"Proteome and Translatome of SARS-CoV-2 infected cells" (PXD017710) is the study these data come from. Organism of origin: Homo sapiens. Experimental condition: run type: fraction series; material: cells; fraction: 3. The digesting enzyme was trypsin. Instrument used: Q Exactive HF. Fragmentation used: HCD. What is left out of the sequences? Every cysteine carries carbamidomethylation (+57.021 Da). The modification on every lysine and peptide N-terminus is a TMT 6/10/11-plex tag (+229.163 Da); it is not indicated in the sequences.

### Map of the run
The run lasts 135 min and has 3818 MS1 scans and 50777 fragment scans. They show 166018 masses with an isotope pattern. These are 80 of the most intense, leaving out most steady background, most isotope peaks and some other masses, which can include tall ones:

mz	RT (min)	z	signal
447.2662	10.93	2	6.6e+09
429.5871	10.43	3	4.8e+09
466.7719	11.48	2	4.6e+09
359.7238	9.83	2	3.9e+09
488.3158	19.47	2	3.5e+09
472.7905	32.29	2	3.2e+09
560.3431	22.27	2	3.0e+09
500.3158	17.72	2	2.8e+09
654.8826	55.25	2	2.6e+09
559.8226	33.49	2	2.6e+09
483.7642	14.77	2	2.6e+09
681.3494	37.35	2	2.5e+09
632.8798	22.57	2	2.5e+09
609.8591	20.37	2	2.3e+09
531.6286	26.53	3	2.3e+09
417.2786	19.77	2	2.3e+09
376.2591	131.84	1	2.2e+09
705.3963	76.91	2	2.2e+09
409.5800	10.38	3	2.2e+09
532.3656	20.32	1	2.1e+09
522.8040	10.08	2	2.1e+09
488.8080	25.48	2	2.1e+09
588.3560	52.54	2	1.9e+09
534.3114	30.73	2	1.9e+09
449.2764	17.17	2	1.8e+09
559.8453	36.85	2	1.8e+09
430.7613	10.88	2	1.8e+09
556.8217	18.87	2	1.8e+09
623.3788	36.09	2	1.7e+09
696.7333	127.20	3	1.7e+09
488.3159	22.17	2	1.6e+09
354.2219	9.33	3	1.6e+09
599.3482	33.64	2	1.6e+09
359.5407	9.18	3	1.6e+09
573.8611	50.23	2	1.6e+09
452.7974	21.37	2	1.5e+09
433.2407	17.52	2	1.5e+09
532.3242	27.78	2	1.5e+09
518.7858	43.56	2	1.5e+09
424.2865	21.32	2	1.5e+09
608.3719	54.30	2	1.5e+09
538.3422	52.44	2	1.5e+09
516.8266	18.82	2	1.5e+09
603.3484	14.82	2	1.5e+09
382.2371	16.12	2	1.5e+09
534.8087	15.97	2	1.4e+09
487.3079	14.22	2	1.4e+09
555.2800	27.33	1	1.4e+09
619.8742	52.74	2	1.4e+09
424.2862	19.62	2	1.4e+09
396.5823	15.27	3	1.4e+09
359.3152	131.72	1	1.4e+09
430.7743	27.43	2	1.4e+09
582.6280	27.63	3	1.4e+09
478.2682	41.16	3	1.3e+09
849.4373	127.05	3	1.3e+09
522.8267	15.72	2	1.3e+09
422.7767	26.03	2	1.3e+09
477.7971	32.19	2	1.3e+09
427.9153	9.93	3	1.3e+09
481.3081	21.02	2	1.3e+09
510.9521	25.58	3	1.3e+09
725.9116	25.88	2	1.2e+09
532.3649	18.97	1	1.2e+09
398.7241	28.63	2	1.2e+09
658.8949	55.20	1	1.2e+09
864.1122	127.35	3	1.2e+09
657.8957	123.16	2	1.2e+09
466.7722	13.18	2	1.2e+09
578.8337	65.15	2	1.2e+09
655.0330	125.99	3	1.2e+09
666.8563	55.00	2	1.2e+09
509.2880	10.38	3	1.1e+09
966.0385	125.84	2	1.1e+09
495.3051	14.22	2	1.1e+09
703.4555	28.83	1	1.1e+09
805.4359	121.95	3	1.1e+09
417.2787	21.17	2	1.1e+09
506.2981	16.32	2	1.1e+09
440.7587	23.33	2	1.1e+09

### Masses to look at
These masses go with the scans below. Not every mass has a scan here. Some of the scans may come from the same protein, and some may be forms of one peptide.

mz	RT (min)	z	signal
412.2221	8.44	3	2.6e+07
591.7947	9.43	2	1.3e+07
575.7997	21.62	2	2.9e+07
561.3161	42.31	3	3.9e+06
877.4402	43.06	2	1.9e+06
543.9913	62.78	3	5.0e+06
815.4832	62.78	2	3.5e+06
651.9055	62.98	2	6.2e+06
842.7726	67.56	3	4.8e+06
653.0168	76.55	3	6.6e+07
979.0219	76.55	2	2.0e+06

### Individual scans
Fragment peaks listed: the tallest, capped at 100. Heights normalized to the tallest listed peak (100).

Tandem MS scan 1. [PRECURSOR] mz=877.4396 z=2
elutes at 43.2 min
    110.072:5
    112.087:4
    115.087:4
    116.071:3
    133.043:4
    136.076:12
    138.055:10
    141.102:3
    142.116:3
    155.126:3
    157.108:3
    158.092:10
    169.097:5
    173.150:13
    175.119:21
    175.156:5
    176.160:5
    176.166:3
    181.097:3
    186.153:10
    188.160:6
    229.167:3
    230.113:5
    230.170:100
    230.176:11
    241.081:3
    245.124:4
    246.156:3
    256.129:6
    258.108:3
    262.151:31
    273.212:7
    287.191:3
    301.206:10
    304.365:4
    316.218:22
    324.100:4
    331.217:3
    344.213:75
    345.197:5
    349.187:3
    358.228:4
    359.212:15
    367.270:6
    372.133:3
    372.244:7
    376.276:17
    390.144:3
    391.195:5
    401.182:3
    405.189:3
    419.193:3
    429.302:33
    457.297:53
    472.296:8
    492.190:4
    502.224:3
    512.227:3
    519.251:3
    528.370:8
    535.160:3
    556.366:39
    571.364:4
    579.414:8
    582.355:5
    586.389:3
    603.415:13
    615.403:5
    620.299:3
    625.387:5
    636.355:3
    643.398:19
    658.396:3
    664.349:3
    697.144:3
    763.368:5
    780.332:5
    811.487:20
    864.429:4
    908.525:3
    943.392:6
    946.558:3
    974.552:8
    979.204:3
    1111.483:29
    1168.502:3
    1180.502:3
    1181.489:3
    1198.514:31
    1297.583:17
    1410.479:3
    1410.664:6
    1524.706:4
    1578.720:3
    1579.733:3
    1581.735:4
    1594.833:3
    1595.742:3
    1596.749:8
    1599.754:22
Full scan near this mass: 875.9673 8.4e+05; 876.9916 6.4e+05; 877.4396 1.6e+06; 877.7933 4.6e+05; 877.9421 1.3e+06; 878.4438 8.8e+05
Fragment ions: {"y1": 175.12, "y2": 262.15, "y3": 391.20, "y4": 519.25, "y5": 620.30, "y6": 780.33, "y7": 943.39, "y9": 1111.48, "y10": 1198.51, "y11": 1297.58, "y12": 1410.66, "b1": 344.21, "b2": 457.30, "b3": 556.37, "b4": 643.40, "b6": 811.49, "b7": 974.55, "y1-18": 157.11, "y1-17": 158.09, "y2-17": 245.12, "y4-17": 502.22, "y10-18": 1180.50, "y10-17": 1181.49, "b4-18": 625.39, "a1": 316.22, "a2": 429.30, "a3": 528.37, "a4": 615.40, "a7": 946.56, "internal PA-28": 141.10, "internal PA": 169.10, "internal TQ": 230.11, "internal SPA": 256.13, "internal QE": 258.11, "internal YC": 324.10, "internal CTQ-18": 372.13, "internal CTQ": 390.14, "internal SPAY": 419.19, "internal PAYC": 492.19, "imm. R-17": 112.09, "imm. C(cam)": 133.04, "imm. Y": 136.08, "tag ion": 230.17}
Best match: NLVSPAYCTQESR
How sure: near certain
From: Gamma-taxilin (TXLNG, Q9NUQ3)

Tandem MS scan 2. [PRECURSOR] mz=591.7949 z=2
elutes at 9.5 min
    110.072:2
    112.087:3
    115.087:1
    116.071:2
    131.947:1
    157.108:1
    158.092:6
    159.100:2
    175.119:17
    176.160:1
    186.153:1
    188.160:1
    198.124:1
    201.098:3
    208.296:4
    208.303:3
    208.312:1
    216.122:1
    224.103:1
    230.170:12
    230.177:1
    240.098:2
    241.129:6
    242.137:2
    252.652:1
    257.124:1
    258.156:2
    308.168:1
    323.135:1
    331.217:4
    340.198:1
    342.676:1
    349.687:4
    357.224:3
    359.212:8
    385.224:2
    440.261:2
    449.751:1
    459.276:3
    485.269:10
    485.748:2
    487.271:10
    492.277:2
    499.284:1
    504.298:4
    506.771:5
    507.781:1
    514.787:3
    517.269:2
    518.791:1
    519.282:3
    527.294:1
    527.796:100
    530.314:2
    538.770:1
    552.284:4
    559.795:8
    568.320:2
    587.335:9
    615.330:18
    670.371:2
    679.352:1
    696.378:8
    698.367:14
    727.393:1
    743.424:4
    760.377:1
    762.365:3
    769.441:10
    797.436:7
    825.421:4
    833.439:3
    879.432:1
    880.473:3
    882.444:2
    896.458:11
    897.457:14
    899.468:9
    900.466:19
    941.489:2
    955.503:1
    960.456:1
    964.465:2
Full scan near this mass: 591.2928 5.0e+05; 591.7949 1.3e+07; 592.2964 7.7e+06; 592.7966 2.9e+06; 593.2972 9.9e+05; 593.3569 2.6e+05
Fragment ions: {"y1": 175.12, "b1": 359.21, "b2": 487.27, "b3": 615.33, "b4": 762.37, "y1-18": 157.11, "y1-17": 158.09, "y2-64": 258.16, "y3-64": 357.22, "y6-64": 760.38, "b4-64": 698.37, "b5-64": 797.44, "a1": 331.22, "a2": 459.28, "a3": 587.34, "precursor-64^2+": 559.80, "imm. R-17": 112.09, "tag ion": 230.17}
Best match: EQQM[Oxidation]VM[Oxidation]R
How sure: near certain
From: Protein transport protein Sec61 subunit alpha isoform 1 (SEC61A1, P61619) (or a close relative)

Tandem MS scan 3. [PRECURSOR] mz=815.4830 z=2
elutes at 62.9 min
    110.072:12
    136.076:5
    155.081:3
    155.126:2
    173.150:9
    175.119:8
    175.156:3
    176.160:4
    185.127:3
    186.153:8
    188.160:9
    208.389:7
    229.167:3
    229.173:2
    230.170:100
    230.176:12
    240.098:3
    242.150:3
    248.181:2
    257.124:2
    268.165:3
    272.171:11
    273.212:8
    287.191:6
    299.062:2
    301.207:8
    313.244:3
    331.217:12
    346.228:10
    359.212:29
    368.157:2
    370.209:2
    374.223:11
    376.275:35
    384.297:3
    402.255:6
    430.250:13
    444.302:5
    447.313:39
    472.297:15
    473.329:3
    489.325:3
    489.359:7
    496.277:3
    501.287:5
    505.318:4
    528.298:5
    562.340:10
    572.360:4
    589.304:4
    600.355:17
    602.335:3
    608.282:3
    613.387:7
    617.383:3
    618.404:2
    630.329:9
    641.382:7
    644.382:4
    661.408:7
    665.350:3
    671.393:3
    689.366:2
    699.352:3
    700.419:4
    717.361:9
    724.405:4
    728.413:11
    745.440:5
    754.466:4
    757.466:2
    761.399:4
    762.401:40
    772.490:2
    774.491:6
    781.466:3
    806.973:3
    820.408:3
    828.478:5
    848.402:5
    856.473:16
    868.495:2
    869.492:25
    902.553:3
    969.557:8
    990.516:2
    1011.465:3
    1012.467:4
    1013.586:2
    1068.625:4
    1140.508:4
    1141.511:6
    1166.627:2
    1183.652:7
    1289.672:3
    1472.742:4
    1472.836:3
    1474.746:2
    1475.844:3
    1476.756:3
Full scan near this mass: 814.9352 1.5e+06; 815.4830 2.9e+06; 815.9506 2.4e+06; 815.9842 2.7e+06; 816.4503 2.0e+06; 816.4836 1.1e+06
Fragment ions: {"y1": 376.28, "y2": 447.31, "y3": 562.34, "y4": 661.41, "y5": 774.49, "y6": 902.55, "b1": 359.21, "b2": 472.30, "b3": 600.36, "b4": 728.41, "b5": 856.47, "b6": 969.56, "b7": 1068.63, "b8": 1183.65, "y4-17": 644.38, "y5-17": 757.47, "y7-17": 1013.59, "b8-17": 1166.63, "a1": 331.22, "a2": 444.30, "a3": 572.36, "a4": 700.42, "a5": 828.48, "precursor-17^2+": 806.97, "internal LQQ": 370.21, "tag ion": 230.17}
Best match: ELQQQLVDAK
How sure: near certain
From: Gamma-taxilin (TXLNG, Q9NUQ3)

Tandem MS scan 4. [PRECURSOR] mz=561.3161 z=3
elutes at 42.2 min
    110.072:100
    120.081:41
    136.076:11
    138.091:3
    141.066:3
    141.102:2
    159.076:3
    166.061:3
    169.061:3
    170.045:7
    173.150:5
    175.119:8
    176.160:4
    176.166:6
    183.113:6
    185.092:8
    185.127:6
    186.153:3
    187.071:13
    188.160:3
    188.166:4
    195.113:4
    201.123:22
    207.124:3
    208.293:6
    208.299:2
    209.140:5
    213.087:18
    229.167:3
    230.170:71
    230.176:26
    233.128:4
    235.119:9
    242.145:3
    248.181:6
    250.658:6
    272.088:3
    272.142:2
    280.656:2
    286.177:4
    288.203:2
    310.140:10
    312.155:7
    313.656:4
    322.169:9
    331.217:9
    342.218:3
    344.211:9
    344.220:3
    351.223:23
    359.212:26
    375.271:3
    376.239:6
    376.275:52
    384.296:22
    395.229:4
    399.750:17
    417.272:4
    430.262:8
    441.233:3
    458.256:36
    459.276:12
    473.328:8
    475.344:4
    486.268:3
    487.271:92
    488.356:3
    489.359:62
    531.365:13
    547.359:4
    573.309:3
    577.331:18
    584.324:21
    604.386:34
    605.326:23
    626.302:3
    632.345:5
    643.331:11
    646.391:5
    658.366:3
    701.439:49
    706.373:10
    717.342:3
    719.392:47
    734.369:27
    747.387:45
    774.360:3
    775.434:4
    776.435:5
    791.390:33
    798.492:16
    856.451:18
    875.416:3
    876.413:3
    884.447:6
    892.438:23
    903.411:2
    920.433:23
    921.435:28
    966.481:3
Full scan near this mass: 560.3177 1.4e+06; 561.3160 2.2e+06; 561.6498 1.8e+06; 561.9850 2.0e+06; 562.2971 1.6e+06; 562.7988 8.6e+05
Fragment ions: {"y1": 376.28, "y2": 489.36, "y3": 604.39, "y4": 701.44, "y4^2+": 351.22, "y5": 798.49, "y5^2+": 399.75, "b1": 359.21, "b2": 487.27, "b3": 584.32, "b4": 747.39, "b5": 884.45, "y4-18^2+": 342.22, "a1": 331.22, "a2": 459.28, "a4": 719.39, "a5": 856.45, "internal PD-28": 185.09, "internal PP": 195.11, "internal HP-28": 207.12, "internal PD": 213.09, "internal HP": 235.12, "internal PPD": 310.14, "imm. H": 110.07, "imm. Y": 136.08, "tag ion": 230.17}
Best match: EQPYHPPDIK
How sure: near certain
From: Eukaryotic translation initiation factor 2D (EIF2D, P41214)

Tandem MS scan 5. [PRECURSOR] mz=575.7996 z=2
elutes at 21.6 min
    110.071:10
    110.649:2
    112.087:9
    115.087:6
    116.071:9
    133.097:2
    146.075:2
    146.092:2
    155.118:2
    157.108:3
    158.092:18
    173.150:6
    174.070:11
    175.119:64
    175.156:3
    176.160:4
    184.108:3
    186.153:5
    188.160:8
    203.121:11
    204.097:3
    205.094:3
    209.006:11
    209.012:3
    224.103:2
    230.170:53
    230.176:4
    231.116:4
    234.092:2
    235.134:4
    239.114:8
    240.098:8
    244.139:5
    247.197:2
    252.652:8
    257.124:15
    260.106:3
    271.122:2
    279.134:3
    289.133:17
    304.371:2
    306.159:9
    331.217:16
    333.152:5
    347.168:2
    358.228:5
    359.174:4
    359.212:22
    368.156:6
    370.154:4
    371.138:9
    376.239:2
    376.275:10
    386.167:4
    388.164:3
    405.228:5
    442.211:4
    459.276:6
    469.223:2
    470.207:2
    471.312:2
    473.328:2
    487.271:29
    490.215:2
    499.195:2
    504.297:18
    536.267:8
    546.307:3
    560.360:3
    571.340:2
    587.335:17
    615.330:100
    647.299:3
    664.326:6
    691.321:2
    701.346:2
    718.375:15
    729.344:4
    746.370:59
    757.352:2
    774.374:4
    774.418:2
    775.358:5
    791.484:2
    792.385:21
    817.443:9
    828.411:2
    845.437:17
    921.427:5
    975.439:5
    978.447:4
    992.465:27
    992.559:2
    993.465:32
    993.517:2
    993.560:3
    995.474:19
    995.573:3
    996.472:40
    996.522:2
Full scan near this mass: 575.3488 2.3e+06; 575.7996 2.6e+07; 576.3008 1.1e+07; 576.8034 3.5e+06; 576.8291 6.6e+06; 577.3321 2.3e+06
Compared with scan 2, this peptide measures about 31.99 Da lighter. The peaks in common include scan 2's b1, b2, b3 and y1.
Fragment ions: {"y1": 175.12, "y2": 306.16, "y3": 405.23, "y4": 536.27, "y5": 664.33, "y6": 792.39, "b1": 359.21, "b2": 487.27, "b3": 615.33, "b4": 746.37, "b5": 845.44, "y1-18": 157.11, "y1-17": 158.09, "y2-17": 289.13, "y5-17": 647.30, "y6-17": 775.36, "b4-17": 729.34, "b5-17": 828.41, "a1": 331.22, "a2": 459.28, "a3": 587.34, "a4": 718.38, "a5": 817.44, "internal MV-28": 203.12, "internal MV": 231.12, "internal QQ": 257.12, "internal QM": 260.11, "internal QMV": 359.17, "internal QQM": 388.16, "internal QMVM": 490.22, "imm. R-17": 112.09, "tag ion": 230.17}
Best match: EQQMVMR
How sure: near certain
From: Protein transport protein Sec61 subunit alpha isoform 1 (SEC61A1, P61619) (or a close relative)

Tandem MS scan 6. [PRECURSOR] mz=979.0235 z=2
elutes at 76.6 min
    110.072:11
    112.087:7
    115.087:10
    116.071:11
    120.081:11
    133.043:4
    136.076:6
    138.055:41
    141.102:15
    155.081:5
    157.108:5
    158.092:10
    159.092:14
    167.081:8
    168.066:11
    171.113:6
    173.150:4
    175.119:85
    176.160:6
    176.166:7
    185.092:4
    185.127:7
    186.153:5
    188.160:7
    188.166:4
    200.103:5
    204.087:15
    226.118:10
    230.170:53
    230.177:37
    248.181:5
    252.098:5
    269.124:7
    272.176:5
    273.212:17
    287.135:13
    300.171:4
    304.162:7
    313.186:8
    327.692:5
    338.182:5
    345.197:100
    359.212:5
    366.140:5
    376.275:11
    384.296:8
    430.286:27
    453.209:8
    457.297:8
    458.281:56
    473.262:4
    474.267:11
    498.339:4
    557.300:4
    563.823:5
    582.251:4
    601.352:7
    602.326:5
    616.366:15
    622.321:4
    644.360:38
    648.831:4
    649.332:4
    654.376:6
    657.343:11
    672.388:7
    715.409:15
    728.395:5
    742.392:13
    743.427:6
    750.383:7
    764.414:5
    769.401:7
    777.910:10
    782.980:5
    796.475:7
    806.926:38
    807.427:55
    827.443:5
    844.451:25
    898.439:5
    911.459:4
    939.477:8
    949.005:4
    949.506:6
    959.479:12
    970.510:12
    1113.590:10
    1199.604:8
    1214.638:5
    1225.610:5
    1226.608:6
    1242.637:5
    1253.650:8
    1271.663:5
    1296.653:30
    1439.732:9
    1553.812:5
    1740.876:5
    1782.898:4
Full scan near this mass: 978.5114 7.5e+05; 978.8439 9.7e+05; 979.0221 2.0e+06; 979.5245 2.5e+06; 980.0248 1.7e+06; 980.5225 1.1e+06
Fragment ions: {"y1": 175.12, "y2": 304.16, "y4": 474.27, "y5": 602.33, "y6": 715.41, "y7": 844.45, "y8": 959.48, "y11^2+": 657.34, "y12^2+": 750.38, "y13^2+": 806.93, "b1": 345.20, "b2": 458.28, "b3": 644.36, "b7": 1113.59, "b7^2+": 557.30, "b8": 1242.64, "b10^2+": 742.39, "b11^2+": 777.91, "b12^2+": 827.44, "y1-18": 157.11, "y1-17": 158.09, "y2-17": 287.14, "y10-17": 1199.60, "y11-17": 1296.65, "y11-17^2+": 648.83, "b8-17": 1225.61, "b11-17^2+": 769.40, "a2": 430.29, "a3": 616.37, "a8": 1214.64, "precursor-17^2+": 970.51, "internal AV": 171.11, "internal QA": 200.10, "internal IW-28": 272.18, "internal IW": 300.17, "internal IQA": 313.19, "imm. R-17": 112.09, "imm. W": 159.09, "tag ion": 230.17, "y11-17^2+ isotope": 649.33, "y13^2+ isotope": 807.43, "b8-17 isotope": 1226.61}
Best match: DIWPTRDEIQAVER
How sure: near certain
From: Cytoplasmic aconitate hydratase (ACO1, P21399)

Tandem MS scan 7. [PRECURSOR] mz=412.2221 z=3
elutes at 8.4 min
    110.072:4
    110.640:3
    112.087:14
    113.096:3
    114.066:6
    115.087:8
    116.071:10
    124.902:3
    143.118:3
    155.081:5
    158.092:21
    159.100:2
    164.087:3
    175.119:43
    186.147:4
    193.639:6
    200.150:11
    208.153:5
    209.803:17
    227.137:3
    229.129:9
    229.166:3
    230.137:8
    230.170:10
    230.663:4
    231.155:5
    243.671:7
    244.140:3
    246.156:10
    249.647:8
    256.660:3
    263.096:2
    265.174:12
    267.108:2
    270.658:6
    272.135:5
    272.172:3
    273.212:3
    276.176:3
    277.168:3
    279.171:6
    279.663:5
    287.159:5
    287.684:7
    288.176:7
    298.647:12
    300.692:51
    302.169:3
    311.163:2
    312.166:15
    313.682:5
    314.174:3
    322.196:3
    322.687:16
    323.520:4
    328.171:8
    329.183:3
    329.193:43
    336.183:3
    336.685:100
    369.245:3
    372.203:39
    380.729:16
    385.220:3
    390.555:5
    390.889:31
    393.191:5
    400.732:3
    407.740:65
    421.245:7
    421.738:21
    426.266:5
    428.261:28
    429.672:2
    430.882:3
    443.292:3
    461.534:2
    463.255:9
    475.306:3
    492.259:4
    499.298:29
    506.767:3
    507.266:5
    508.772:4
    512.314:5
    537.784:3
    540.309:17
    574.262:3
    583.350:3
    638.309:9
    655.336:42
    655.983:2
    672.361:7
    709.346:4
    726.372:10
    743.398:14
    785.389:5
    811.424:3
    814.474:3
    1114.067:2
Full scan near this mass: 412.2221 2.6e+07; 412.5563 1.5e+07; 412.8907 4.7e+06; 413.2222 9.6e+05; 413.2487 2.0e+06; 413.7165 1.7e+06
Fragment ions: {"y1": 175.12, "y2": 246.16, "y3": 393.19, "y4": 492.26, "b1^2+": 193.64, "b2": 443.29, "b3^2+": 279.17, "b4": 672.36, "b4^2+": 336.69, "b5": 743.40, "b5^2+": 372.20, "b6^2+": 421.74, "y1-17": 158.09, "y2-17": 229.13, "y3-64": 329.19, "y4-64": 428.26, "y5-64": 499.30, "y8-64": 785.39, "b2-17": 426.27, "b3-17": 540.31, "b3-17^2+": 270.66, "b4-17": 655.34, "b4-17^2+": 328.17, "b5-17": 726.37, "precursor-64^3+": 390.89, "imm. R-17": 112.09, "tag ion": 230.17}
Best match: RGNDAVM[Oxidation]AR
How sure: near certain
From: Cytoplasmic aconitate hydratase (ACO1, P21399)

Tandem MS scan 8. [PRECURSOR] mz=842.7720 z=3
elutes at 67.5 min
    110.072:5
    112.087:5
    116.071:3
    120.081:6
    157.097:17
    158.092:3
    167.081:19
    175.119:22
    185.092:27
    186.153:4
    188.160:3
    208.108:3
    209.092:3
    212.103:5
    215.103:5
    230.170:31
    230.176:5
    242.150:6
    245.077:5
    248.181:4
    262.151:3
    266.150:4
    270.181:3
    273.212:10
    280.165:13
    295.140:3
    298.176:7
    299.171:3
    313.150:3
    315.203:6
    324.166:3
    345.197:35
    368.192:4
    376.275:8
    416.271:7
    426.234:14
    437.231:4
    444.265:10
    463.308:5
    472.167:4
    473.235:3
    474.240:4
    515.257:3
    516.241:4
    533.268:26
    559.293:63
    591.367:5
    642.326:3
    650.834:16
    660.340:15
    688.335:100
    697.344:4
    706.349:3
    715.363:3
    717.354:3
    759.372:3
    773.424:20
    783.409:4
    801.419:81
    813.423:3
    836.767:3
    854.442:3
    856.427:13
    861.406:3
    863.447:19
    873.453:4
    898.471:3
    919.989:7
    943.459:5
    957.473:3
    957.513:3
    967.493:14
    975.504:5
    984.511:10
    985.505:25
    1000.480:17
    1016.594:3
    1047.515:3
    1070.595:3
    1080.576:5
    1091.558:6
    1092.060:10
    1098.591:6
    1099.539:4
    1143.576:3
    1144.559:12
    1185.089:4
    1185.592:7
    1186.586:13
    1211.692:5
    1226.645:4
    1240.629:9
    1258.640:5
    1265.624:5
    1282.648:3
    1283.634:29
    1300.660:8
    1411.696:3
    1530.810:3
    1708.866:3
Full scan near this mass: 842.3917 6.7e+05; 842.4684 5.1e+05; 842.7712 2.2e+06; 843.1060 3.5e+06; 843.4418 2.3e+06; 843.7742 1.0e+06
Fragment ions: {"y1": 175.12, "y2": 262.15, "y5": 533.27, "y8": 873.45, "y8^2+": 437.23, "y13": 1300.66, "y13^2+": 650.83, "y17^2+": 863.45, "y18^2+": 919.99, "y19^2+": 984.51, "y21^2+": 1091.56, "b1": 345.20, "b2": 444.27, "b3": 559.29, "b4": 688.34, "b5": 801.42, "b6": 898.47, "b7": 985.51, "b8": 1098.59, "b9": 1226.65, "y1-17": 158.09, "y5-18": 515.26, "y5-17": 516.24, "y7-17": 759.37, "y8-17": 856.43, "y9-17": 943.46, "y10-17": 1000.48, "y11-17": 1099.54, "y12-18": 1185.59, "y12-17": 1186.59, "y13-18": 1282.65, "y13-17": 1283.63, "y13-17^2+": 642.33, "y14-17": 1411.70, "y14-17^2+": 706.35, "y17-17": 1708.87, "y17-18^2+": 854.44, "y19-18^2+": 975.50, "b5-18": 783.41, "b7-18": 967.49, "b8-18": 1080.58, "a2": 416.27, "a4": 660.34, "a5": 773.42, "a7": 957.51, "a8": 1070.60, "precursor-18^3+": 836.77, "internal VG": 157.10, "internal PS-18": 167.08, "internal PS": 185.09, "internal VD": 215.10, "internal LQ": 242.15, "internal DE": 245.08, "internal LPS-18": 280.17, "internal QPS-18": 295.14, "internal LPS": 298.18, "internal QPS": 313.15, "internal PSLQ": 426.23, "imm. R-17": 112.09, "tag ion": 230.17, "y21^2+ isotope": 1092.06}
Best match: DVDELPSLQPSVGSPSRPSSSR
How sure: near certain
From: Striatin (STRN, O43815)

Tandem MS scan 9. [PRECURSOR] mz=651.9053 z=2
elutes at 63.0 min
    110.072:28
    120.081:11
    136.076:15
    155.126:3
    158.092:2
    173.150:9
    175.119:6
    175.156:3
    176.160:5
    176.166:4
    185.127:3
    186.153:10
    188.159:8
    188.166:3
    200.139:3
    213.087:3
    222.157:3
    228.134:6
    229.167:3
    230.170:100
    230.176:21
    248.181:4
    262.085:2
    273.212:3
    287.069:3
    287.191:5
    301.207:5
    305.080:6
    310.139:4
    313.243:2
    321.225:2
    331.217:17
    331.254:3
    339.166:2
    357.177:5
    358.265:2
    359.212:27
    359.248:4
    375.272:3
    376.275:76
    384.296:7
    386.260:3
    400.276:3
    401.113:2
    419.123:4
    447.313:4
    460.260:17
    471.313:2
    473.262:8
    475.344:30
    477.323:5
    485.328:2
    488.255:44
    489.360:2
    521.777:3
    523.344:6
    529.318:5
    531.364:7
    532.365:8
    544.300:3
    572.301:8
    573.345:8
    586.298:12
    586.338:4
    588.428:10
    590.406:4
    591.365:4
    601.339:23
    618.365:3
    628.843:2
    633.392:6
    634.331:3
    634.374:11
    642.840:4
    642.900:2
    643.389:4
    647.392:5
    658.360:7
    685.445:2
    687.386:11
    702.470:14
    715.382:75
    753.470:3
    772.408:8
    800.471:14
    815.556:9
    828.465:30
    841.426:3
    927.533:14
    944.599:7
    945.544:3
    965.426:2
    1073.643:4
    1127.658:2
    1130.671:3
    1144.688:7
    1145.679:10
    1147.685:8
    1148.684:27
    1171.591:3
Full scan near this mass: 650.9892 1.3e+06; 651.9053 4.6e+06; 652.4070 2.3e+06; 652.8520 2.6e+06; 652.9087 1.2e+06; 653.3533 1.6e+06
Fragment ions: {"y1": 376.28, "y2": 475.34, "y3": 588.43, "y4": 702.47, "y5": 815.56, "y6": 944.60, "b1": 359.21, "b2": 488.26, "b3": 601.34, "b4": 715.38, "b5": 828.47, "b6": 927.53, "y1-18": 358.27, "y1-17": 359.25, "y4-17": 685.45, "a1": 331.22, "a2": 460.26, "a3": 573.35, "a4": 687.39, "a5": 800.47, "precursor-18^2+": 642.90, "precursor-17^2+": 643.39, "internal LN-28": 200.14, "internal LN": 228.13, "internal ELN-18": 339.17, "internal ELN": 357.18, "tag ion": 230.17}
Best match: EELNIVK
How sure: near certain
From: Eukaryotic translation initiation factor 2D (EIF2D, P41214)

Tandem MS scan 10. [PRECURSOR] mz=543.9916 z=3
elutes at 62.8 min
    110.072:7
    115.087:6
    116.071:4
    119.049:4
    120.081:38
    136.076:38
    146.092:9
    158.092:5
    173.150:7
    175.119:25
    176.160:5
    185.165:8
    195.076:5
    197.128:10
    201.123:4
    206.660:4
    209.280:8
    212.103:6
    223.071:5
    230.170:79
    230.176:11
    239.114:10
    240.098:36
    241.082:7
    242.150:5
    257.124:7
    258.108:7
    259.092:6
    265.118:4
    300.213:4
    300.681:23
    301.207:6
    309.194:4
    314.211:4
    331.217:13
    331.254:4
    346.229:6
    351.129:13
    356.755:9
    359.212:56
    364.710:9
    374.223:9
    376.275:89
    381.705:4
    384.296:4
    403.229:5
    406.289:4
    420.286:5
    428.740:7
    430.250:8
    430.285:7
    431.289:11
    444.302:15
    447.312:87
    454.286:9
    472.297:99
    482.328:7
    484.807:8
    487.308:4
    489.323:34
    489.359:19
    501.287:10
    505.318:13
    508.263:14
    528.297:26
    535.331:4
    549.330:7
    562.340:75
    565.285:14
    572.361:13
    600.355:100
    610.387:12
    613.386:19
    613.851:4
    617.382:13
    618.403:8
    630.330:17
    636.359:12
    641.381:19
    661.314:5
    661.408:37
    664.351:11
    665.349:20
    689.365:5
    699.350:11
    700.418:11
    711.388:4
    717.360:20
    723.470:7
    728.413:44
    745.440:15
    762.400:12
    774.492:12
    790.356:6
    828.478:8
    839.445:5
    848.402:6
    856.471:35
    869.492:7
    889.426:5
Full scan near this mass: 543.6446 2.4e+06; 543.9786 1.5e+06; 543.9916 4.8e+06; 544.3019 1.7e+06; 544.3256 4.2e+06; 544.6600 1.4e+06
The same neutral mass as scan 3, in a different charge state and at about the same time. Recurring here: that scan's b3, b4, b5, y1, y2, y3, y4 and y5.
Fragment ions: {"y1": 376.28, "y2": 447.31, "y3": 562.34, "y4": 661.41, "y5": 774.49, "b1": 359.21, "b2": 472.30, "b3": 600.36, "b4": 728.41, "b5": 856.47, "y2-17": 430.29, "b2-18": 454.29, "b4-17": 711.39, "b5-17": 839.45, "a1": 331.22, "a2": 444.30, "a3": 572.36, "a4": 700.42, "a5": 828.48, "internal LQ": 242.15, "internal QQ": 257.12, "tag ion": 230.17}
Best match: ELQQQLVDAK
How sure: near certain
From: Gamma-taxilin (TXLNG, Q9NUQ3)

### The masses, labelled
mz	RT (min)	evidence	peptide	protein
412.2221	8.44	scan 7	RGNDAVM[Oxidation]AR	ACO1
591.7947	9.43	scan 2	EQQM[Oxidation]VM[Oxidation]R	SEC61A1 (or a close relative)
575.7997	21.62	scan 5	EQQMVMR	SEC61A1 (or a close relative)
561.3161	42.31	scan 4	EQPYHPPDIK	EIF2D
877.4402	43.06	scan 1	NLVSPAYCTQESR	TXLNG
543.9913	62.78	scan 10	ELQQQLVDAK	TXLNG
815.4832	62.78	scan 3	ELQQQLVDAK	TXLNG
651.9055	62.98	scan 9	EELNIVK	EIF2D
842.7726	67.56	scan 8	DVDELPSLQPSVGSPSRPSSSR	STRN
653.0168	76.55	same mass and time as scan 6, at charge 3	DIWPTRDEIQAVER	ACO1
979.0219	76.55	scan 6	DIWPTRDEIQAVER	ACO1

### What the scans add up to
- Scans 1, 3 and 10: 2 peptides of Gamma-taxilin (TXLNG, Q9NUQ3). These scans cover residues 94-106 and 298-307 of its 528 residues.
- Scans 4 and 9: 2 peptides of Eukaryotic translation initiation factor 2D (EIF2D, P41214). These scans cover residues 46-52 and 373-382 of its 584 residues.
- Scans 6 and 7: 2 peptides of Cytoplasmic aconitate hydratase (ACO1, P21399). These scans cover residues 588-601 and 713-721 of its 889 residues.